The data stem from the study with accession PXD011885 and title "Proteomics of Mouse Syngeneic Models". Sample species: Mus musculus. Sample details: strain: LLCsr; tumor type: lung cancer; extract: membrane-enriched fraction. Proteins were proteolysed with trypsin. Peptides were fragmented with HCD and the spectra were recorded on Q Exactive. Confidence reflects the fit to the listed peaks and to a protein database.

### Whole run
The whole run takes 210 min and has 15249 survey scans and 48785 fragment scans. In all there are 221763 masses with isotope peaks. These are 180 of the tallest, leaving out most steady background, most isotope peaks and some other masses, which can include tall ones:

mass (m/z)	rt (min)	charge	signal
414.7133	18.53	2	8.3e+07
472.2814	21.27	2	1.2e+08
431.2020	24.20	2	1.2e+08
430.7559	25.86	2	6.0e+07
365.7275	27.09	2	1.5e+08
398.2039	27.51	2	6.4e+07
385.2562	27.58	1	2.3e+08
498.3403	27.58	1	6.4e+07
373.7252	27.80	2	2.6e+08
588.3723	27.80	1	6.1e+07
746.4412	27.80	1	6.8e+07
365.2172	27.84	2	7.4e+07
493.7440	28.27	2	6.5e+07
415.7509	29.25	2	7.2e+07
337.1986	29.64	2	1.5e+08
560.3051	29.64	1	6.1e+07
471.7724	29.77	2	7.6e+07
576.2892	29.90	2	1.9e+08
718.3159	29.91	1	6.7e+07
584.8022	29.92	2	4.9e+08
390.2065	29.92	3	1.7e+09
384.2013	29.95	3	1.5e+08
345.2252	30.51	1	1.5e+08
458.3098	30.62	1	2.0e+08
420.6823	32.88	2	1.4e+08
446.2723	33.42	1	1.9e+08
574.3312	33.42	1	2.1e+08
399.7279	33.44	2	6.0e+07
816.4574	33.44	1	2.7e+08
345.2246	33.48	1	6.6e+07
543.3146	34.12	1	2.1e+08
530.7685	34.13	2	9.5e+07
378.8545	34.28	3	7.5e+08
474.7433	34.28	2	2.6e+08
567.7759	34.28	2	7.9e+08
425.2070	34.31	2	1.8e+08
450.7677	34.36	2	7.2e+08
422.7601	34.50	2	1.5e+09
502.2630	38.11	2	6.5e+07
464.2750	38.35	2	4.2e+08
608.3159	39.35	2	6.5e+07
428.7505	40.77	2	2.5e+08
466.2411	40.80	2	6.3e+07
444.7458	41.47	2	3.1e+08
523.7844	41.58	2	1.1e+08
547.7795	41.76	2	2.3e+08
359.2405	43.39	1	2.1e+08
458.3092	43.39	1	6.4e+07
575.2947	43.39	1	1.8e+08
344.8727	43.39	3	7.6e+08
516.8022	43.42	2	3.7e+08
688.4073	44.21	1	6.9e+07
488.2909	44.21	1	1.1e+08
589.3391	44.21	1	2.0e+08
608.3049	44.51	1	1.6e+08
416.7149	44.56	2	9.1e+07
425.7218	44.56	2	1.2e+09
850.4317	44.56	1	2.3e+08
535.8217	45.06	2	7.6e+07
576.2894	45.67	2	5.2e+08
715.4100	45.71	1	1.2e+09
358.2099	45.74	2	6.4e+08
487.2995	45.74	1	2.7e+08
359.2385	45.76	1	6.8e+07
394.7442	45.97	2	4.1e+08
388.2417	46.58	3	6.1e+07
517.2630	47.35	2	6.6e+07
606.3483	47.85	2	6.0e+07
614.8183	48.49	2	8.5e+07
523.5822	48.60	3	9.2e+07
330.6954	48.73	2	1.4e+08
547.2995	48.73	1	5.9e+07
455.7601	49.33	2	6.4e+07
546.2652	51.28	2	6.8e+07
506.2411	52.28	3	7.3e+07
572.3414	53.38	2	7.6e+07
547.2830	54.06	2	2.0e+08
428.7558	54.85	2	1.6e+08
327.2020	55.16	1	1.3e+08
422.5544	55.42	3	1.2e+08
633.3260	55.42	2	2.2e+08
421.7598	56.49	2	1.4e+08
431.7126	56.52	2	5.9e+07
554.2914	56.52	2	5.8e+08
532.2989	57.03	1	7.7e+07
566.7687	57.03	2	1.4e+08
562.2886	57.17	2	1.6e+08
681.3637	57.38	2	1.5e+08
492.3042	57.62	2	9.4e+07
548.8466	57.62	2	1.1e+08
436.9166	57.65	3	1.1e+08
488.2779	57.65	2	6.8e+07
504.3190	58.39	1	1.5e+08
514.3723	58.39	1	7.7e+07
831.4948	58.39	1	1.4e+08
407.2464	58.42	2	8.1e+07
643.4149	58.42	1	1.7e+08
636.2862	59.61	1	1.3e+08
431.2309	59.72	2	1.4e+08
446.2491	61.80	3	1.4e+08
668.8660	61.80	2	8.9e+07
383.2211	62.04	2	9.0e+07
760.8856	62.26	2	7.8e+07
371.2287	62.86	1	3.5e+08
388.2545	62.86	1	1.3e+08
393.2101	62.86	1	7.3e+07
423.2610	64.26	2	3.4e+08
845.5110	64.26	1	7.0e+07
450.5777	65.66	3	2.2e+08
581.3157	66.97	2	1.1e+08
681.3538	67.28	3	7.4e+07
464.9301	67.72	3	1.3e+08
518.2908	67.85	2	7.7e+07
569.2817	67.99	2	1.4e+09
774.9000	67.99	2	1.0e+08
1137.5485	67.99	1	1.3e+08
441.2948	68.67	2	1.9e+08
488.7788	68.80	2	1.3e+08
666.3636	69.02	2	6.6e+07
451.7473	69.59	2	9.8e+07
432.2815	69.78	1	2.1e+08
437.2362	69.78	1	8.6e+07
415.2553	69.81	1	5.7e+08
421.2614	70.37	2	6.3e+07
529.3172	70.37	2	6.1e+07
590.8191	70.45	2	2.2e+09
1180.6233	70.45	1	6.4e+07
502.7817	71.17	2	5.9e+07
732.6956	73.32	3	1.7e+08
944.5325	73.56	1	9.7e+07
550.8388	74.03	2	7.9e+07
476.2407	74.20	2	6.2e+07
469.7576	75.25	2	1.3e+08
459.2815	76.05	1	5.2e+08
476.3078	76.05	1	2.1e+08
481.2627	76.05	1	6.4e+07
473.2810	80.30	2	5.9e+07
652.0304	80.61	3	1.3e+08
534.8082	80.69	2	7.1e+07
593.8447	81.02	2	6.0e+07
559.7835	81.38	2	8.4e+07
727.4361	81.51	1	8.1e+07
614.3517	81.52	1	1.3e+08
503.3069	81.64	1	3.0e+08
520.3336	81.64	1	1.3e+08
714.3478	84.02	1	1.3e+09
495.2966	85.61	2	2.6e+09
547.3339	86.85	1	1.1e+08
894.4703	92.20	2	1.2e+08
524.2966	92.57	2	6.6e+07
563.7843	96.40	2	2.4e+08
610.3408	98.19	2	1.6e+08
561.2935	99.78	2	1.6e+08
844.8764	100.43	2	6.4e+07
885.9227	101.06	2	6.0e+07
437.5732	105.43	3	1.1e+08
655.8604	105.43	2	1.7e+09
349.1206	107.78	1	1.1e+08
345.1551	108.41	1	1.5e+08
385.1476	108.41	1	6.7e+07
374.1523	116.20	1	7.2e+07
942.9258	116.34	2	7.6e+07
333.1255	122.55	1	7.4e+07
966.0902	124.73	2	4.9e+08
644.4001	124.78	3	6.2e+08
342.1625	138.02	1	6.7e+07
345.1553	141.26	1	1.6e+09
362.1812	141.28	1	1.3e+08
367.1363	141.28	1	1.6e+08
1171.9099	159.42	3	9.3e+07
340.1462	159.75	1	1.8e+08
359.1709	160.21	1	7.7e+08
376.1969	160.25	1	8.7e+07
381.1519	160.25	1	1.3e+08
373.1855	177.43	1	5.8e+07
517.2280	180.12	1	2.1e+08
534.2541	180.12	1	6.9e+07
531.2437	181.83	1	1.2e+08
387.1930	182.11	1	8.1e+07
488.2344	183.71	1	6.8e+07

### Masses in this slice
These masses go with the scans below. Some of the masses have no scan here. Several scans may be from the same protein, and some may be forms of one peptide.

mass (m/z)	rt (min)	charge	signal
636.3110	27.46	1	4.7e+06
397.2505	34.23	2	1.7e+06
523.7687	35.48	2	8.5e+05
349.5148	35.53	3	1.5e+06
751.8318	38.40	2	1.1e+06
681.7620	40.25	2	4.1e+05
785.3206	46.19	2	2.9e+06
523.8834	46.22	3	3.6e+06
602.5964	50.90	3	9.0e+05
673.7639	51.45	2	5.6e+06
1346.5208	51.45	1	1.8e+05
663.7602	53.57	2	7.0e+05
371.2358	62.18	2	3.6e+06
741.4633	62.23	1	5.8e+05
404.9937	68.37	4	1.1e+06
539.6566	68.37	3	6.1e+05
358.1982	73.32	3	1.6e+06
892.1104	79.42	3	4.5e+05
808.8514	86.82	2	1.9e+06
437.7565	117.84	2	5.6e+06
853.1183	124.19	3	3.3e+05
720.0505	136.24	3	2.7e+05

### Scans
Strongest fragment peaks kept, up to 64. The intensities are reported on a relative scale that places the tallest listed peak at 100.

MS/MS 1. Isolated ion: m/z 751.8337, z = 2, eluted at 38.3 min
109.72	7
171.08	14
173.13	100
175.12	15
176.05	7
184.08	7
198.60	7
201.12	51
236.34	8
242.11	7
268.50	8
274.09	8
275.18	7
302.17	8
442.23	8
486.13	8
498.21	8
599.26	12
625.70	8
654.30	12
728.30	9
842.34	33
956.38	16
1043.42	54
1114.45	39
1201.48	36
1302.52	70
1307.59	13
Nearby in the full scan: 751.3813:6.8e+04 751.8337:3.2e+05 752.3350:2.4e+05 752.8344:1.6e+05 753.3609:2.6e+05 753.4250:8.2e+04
Fragment ions:
a2	173.13
y1	175.12
b2	201.12
b3	302.17
b5-H2O	442.23
y3	498.21
y4	599.26
y5	728.30
y6	842.34
y7	956.38
y8	1043.42
y9	1114.45
y10	1201.48
y11	1302.52
Match: TVTSASNNETYC[+57.0215]R (confidence 99%)

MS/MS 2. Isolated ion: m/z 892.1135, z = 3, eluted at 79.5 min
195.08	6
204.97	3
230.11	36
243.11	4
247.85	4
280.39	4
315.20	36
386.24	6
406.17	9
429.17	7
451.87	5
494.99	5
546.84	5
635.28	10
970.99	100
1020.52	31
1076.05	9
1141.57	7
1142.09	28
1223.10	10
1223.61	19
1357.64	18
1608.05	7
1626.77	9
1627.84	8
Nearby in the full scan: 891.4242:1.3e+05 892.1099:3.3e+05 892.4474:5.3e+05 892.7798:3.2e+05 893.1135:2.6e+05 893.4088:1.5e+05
Fragment ions:
b2	230.11
int. NQ	243.11
y3	315.20
y4	386.24
int. QYN	406.17
b5	635.28
y18²⁺	970.99
y19²⁺	1020.52
y20-NH3²⁺	1076.05
y21²⁺	1141.57
y22²⁺	1223.10
y15	1627.84
Match: TQYNQVPSEDFERAPQSPTLAPAK (confidence 90%)

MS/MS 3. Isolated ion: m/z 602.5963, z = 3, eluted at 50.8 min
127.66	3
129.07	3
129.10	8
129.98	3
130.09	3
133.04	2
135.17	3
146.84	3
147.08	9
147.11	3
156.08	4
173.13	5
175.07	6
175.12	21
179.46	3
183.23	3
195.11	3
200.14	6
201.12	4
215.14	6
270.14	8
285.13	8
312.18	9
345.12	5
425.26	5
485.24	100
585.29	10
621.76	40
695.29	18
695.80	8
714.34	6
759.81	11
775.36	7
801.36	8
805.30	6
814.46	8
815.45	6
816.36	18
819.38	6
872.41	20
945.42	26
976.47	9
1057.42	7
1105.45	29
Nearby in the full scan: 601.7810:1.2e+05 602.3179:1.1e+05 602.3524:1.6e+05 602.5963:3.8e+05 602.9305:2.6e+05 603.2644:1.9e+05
Fragment ions:
imm(C(cam))	133.04
a2	147.08
int. SL-CO	173.13
b2	175.07
y1	175.12
int. SL	201.12
b3-H2O	270.14
int. FH	285.13
y2	312.18
y3	425.26
y4	585.29
y10²⁺	621.76
y11²⁺	695.29
y5	714.34
y12²⁺	759.81
y6	801.36
y13²⁺	816.36
y8	945.42
y9	1105.45
Match: SSLEFHC[+57.0215]GSSEC[+57.0215]IHR (confidence 99%)

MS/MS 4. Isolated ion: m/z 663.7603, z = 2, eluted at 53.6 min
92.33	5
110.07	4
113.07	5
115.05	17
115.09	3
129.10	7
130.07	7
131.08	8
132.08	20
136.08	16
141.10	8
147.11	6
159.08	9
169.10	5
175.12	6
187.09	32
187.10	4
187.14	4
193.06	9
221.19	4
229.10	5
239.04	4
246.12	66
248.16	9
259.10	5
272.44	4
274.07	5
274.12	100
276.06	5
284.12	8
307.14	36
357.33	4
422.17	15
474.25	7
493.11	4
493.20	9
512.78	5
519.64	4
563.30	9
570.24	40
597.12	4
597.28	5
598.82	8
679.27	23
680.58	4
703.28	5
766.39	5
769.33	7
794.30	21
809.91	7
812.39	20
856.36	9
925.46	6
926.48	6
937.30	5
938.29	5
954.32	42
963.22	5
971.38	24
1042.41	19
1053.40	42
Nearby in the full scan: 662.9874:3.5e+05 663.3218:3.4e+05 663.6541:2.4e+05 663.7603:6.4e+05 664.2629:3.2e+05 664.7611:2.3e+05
Fragment ions:
y1-H2O	129.10
y1	147.11
a2	246.12
b2	274.12
int. C[+57.0215]D	276.06
y2	307.14
y3	422.17
y4	493.20
y6	679.27
y7	794.30
y8-NH3	937.30
y8	954.32
y9	1053.40
Match: SWVC[+57.0215]DGEADC[+57.0215]K (confidence 99%)

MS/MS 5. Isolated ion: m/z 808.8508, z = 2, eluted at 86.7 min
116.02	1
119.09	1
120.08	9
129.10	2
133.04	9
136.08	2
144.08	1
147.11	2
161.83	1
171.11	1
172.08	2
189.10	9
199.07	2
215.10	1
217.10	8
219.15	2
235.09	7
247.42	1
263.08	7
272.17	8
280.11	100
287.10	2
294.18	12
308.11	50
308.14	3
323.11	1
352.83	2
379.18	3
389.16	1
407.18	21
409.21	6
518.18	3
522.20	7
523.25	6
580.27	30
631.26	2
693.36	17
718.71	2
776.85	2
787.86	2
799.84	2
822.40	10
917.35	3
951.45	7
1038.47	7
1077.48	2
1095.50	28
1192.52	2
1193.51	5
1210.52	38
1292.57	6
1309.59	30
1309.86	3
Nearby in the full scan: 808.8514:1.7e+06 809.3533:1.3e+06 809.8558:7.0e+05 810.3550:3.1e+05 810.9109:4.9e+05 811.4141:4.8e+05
Fragment ions:
imm(F)	120.08
y1-H2O	129.10
a1	133.04
y1	147.11
int. IG	171.11
int. VD	215.10
a2	280.11
int. GND	287.10
y2	294.18
b2	308.11
a3	379.18
b3-H2O	389.16
b3	407.18
y3	409.21
b4	522.20
y4	523.25
y5	580.27
y6	693.36
parent-H2O²⁺	799.84
y7	822.40
y8	951.45
y9	1038.47
y10-H2O	1077.48
y10	1095.50
y11-H2O	1192.52
y11-NH3	1193.51
y11	1210.52
y12-NH3	1292.57
y12	1309.59
Match: C[+57.0215]FVDGSEEIGNDFK (confidence 99%)

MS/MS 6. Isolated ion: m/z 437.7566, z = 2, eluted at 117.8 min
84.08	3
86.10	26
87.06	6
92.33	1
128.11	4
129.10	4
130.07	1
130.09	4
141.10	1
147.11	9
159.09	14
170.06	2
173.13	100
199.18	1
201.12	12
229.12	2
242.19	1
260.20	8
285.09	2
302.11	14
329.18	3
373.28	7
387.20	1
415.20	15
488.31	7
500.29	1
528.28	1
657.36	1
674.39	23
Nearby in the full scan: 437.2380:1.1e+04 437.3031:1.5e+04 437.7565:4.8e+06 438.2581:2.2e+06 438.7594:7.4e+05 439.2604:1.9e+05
Fragment ions:
imm(K-NH3)	84.08
imm(L/I)	86.10
y1-H2O	129.10
y1-NH3	130.09
y1	147.11
imm(W)	159.09
a2	173.13
b2	201.12
int. DL	229.12
y2-H2O	242.19
y2	260.20
int. WD	302.11
y5-NH3²⁺	329.18
y3	373.28
b3	387.20
int. IWD	415.20
y4	488.31
int. IWDL	528.28
y5-NH3	657.36
y5	674.39
Match: SIWDLLK (confidence 99%)

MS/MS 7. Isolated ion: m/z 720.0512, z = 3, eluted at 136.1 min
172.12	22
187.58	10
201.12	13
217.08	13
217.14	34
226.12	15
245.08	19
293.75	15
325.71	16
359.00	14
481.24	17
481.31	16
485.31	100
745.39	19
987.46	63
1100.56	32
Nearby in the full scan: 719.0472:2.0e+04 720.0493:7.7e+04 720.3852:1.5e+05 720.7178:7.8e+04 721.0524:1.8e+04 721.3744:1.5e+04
Fragment ions:
int. IS	201.12
int. DE-CO	217.08
a2	217.14
int. PQ	226.12
int. DE	245.08
y4	485.31
b8	745.39
y8	987.46
y9	1100.56
Match: MITSAAGIISLLDEEEPQLK (confidence 60%)

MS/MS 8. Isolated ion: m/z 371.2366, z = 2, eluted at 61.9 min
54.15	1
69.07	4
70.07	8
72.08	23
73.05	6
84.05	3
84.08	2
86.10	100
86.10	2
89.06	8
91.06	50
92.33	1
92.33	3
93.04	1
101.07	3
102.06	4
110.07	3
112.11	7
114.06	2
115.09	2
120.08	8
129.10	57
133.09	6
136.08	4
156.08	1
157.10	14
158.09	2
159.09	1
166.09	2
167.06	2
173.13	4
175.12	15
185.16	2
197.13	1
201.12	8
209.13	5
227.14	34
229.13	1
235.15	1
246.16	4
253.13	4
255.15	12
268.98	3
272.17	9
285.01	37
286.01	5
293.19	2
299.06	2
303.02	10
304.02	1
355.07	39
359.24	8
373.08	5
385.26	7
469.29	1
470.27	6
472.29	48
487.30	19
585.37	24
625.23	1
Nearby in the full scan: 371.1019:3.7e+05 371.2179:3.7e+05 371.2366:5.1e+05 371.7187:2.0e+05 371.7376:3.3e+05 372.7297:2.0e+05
Fragment ions:
imm(P)	70.07
imm(V)	72.08
imm(L/I)	86.10
a2	129.10
b2	157.10
y1-NH3	158.09
int. IS-CO	173.13
y1	175.12
int. IS	201.12
y2-NH3	255.15
y2	272.17
y5²⁺	293.19
y4	472.29
y5	585.37
Match: GVIISPR (confidence 85%)

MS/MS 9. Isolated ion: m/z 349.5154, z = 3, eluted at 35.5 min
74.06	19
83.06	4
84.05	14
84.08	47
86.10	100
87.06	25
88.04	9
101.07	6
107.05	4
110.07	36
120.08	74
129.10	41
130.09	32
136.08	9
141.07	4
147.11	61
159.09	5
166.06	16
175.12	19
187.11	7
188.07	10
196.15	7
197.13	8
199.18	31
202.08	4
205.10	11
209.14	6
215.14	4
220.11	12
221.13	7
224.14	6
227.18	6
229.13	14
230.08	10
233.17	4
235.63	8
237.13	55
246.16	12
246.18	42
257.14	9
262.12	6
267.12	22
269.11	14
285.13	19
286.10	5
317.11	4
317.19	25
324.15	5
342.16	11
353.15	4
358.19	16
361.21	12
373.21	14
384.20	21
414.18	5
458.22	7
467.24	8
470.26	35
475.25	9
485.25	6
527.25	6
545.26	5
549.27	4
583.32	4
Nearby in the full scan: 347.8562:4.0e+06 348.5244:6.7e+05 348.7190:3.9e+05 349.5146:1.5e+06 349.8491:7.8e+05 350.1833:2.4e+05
Fragment ions:
y1²⁺	74.06
imm(K-NH3)	84.08
imm(N)	87.06
imm(D)	88.04
imm(H)	110.07
imm(F)	120.08
y1-H2O	129.10
y1-NH3	130.09
y1	147.11
a2	209.14
b2	237.13
y2	246.18
int. SND	317.11
y3	361.21
b3	384.20
y4-NH3	458.22
b4-H2O	467.24
y4	475.25
b4	485.25
y5-NH3	545.26
Match: VHFTSNDVK (confidence 99%)

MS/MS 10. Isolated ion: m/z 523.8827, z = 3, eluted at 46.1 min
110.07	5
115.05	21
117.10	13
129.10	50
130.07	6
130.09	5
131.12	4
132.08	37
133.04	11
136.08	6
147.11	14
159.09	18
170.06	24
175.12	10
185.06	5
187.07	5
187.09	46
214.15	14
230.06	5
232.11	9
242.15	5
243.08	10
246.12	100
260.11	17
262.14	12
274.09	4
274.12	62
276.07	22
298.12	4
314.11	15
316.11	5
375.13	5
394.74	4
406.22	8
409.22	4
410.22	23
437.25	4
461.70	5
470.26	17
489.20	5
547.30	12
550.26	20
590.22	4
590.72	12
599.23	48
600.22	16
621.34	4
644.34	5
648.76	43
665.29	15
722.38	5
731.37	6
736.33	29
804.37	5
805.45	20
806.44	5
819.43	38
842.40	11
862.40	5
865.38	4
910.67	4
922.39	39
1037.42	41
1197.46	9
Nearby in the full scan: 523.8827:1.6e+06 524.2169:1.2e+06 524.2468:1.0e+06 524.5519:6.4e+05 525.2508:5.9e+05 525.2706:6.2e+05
Relative to scan 4, this peptide measures about 243.12 Da heavier. Shared peaks include that scan's b2 and y1. Shifted by that mass: scan 4's y2 to 550.26 (y4 here), y3 to 665.29 (y5 here), y4 to 736.33 (y6 here), y6 to 922.39 (y8 here), y7 to 1037.42 (y9 here).
Fragment ions:
y1-H2O	129.10
y1-NH3	130.09
imm(C(cam))	133.04
y1	147.11
imm(W)	159.09
int. GE	187.07
int. VC[+57.0215]-CO	232.11
a2	246.12
int. VC[+57.0215]	260.11
y2	262.14
b2	274.12
int. C[+57.0215]D	276.07
int. VC[+57.0215]D	375.13
y8²⁺	461.70
y4	550.26
y10-NH3²⁺	590.72
y10²⁺	599.23
y11²⁺	648.76
y5	665.29
y6	736.33
y7	865.38
y8	922.39
y9	1037.42
y10	1197.46
Match: SWVC[+57.0215]DGEADC[+57.0215]KDK (confidence 99%)

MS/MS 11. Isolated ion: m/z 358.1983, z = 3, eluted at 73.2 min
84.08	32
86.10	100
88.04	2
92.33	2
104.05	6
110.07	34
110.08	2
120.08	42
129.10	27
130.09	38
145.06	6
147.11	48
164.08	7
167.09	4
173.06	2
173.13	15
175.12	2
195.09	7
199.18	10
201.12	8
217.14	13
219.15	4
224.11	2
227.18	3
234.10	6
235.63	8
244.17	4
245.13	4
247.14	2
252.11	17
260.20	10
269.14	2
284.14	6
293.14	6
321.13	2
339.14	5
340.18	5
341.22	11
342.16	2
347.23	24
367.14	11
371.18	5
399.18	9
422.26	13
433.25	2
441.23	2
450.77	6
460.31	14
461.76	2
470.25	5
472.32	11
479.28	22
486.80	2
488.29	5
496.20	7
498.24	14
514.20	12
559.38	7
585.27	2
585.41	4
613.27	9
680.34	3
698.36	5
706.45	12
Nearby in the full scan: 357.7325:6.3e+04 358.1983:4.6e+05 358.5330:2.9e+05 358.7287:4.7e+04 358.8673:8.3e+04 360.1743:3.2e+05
Fragment ions:
imm(K-NH3)	84.08
imm(L/I)	86.10
a1	88.04
imm(H)	110.07
imm(F)	120.08
y1-H2O	129.10
y1-NH3	130.09
a2	145.06
y1	147.11
int. GH-CO	167.09
b2	173.06
int. IS-CO	173.13
int. GH	195.09
int. IS	201.12
int. FV-CO	219.15
int. FV	247.14
int. GGH	252.11
y2	260.20
a4	339.14
int. GHF	342.16
y3	347.23
b4	367.14
int. GGHF	399.18
y7²⁺	422.26
int. GHFV	441.23
y8²⁺	450.77
y4	460.31
y9²⁺	479.28
b5-H2O	496.20
b5	514.20
y5	559.38
a6	585.27
b6	613.27
y6	706.45
Match: N[+0.9840]GGHFVISIK (confidence 99%)

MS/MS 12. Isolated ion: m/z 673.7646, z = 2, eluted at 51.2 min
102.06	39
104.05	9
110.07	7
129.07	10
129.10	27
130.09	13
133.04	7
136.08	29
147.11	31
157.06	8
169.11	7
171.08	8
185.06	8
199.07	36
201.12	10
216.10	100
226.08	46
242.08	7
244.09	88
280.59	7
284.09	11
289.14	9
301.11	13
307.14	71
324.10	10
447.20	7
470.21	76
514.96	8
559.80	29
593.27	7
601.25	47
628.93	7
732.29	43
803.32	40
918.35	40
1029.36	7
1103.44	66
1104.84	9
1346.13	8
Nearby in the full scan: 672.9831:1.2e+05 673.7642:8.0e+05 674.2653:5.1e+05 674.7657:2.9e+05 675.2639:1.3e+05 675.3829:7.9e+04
Fragment ions:
imm(E)	102.06
imm(M)	104.05
y1-H2O	129.10
y1-NH3	130.09
imm(C(cam))	133.04
imm(Y)	136.08
y1	147.11
a2	216.10
b2-H2O	226.08
b2	244.09
b3-NH3	284.09
y2-H2O	289.14
b3	301.11
y2	307.14
int. YC[+57.0215]	324.10
y3	470.21
y4	601.25
y5	732.29
y6	803.32
y7	918.35
y9	1103.44
Match: NEGQDAMMYC[+57.0215]K (confidence 99%)

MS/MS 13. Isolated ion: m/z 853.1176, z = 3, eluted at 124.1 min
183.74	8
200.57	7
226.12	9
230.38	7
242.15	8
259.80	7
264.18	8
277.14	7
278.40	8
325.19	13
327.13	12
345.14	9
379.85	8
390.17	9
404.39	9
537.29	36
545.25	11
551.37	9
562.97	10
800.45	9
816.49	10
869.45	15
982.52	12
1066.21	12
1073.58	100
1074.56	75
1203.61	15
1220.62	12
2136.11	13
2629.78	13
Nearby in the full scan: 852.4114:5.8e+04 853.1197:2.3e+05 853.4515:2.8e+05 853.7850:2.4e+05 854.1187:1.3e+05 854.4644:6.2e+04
Fragment ions:
int. PQ	226.12
int. PQV	325.19
y9²⁺	537.29
b5	545.25
y7	816.49
b8	869.45
b9	982.52
y9	1073.58
y10-NH3	1203.61
y10	1220.62
Match: LSQESPQVLLNQFPC[+57.0215]ENLLTVK (confidence 90%)

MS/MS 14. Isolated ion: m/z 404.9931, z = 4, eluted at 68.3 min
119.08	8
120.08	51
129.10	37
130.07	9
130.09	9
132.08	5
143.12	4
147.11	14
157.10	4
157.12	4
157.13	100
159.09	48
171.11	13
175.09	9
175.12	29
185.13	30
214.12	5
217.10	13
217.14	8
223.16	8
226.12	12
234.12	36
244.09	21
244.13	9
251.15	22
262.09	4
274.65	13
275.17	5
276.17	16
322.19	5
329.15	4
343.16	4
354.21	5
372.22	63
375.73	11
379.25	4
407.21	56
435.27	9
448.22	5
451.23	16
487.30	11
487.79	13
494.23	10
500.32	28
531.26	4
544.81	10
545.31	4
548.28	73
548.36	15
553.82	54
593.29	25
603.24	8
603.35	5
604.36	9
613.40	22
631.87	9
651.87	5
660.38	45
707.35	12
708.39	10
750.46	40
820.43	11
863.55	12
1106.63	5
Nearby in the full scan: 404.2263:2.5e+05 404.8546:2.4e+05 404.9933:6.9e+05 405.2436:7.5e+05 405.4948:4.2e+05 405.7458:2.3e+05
Fragment ions:
y1-H2O	129.10
y1-NH3	130.09
int. LG-CO	143.12
y1	147.11
int. GV	157.10
a2	157.13
int. LG	171.11
b2	185.13
int. GGV	214.12
int. IH-CO	223.16
int. PGA	226.12
int. DQ	244.09
int. IH	251.15
y3	275.17
int. GGVD	329.15
int. VDQ	343.16
y4-H2O	354.21
y4	372.22
y7²⁺	375.73
int. HIK	379.25
y9-NH3²⁺	487.79
int. DQIH	494.23
y5	500.32
y10-H2O²⁺	544.81
y10-NH3²⁺	545.31
y10²⁺	553.82
y11²⁺	603.35
y6	613.40
y12²⁺	631.87
y13²⁺	660.38
y7	750.46
y8	863.55
y10	1106.63
Match: AILGGVDQIHIKPGAK (confidence 99%)

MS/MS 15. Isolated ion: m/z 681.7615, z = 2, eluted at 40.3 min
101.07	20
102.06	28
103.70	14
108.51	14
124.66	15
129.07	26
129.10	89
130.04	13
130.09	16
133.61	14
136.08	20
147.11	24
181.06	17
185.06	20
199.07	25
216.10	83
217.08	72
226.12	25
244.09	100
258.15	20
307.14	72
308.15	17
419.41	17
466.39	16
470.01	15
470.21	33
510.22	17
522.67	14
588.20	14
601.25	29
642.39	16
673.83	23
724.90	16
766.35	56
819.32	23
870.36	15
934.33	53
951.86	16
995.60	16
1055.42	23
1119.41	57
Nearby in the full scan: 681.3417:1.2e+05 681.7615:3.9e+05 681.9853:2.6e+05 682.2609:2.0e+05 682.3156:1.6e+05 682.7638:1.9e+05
Compared with scan 12, this peptide measures about 15.99 Da heavier. Shared peaks include scan 12's b2, y1, y2, y3 and y4. Shifted by that mass: that scan's y6 to 819.32, y7 to 934.33, y9 to 1119.41.
Fragment ions:
imm(Q)	101.07
imm(E)	102.06
y1-H2O	129.10
y1-NH3	130.09
imm(Y)	136.08
y1	147.11
a2	216.10
b2	244.09
y2	307.14
y3	470.21
y4	601.25
y6	819.32
y7	934.33
y9-CH4SO	1055.42
y9	1119.41
Match: NEGQDAM[+15.9949]MYC[+57.0215]K (confidence 95%)

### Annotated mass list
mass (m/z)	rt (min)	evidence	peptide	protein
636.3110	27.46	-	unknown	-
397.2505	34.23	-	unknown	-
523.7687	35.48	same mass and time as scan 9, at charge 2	VHFTSNDVK	Cxadr
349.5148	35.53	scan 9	VHFTSNDVK	Cxadr
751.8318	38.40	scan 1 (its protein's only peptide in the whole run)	TVTSASNNETYC[+57.0215]R	Ackr3 (rests on one peptide)
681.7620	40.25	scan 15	NEGQDAM[+15.9949]MYC[+57.0215]K	Nptn
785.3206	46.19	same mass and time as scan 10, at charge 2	SWVC[+57.0215]DGEADC[+57.0215]KDK	Ldlr
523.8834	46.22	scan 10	SWVC[+57.0215]DGEADC[+57.0215]KDK	Ldlr
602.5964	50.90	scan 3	SSLEFHC[+57.0215]GSSEC[+57.0215]IHR	Ldlr
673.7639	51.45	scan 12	NEGQDAMMYC[+57.0215]K	Nptn
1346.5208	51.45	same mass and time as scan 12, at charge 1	NEGQDAMMYC[+57.0215]K	Nptn
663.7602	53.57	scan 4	SWVC[+57.0215]DGEADC[+57.0215]K	Ldlr
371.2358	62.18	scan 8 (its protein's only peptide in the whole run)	GVIISPR	Mypop (rests on one peptide)
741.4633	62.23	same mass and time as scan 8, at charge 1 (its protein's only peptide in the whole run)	GVIISPR	Mypop (rests on one peptide)
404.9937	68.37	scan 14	AILGGVDQIHIKPGAK	Fbl
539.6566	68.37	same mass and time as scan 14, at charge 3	AILGGVDQIHIKPGAK	Fbl
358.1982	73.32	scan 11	N[+0.9840]GGHFVISIK	Fbl
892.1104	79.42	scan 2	TQYNQVPSEDFERAPQSPTLAPAK	Cxadr
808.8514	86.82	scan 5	C[+57.0215]FVDGSEEIGNDFK	Cxadr
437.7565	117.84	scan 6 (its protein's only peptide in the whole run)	SIWDLLK	Cul3 (rests on one peptide)
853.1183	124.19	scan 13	LSQESPQVLLNQFPC[+57.0215]ENLLTVK	Ttll12
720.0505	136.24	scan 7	MITSAAGIISLLDEEEPQLK (uncertain)	Psmd1, if the peptide is right

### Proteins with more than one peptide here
- Scans 2, 5 and 9: 3 peptides of Coxsackievirus and adenovirus receptor homolog (Cxadr, P97792). These scans cover residues 91-99, 146-159 and 316-339 of its 365 residues.
- Scans 3, 4 and 10: 3 peptides of Low-density lipoprotein receptor (Ldlr, P35951). These scans cover residues 199-226 of its 862 residues.
- Scans 11 and 14: 2 peptides of rRNA 2'-O-methyltransferase fibrillarin (Fbl, P35550). These scans cover residues 153-168 and 262-271 of its 327 residues.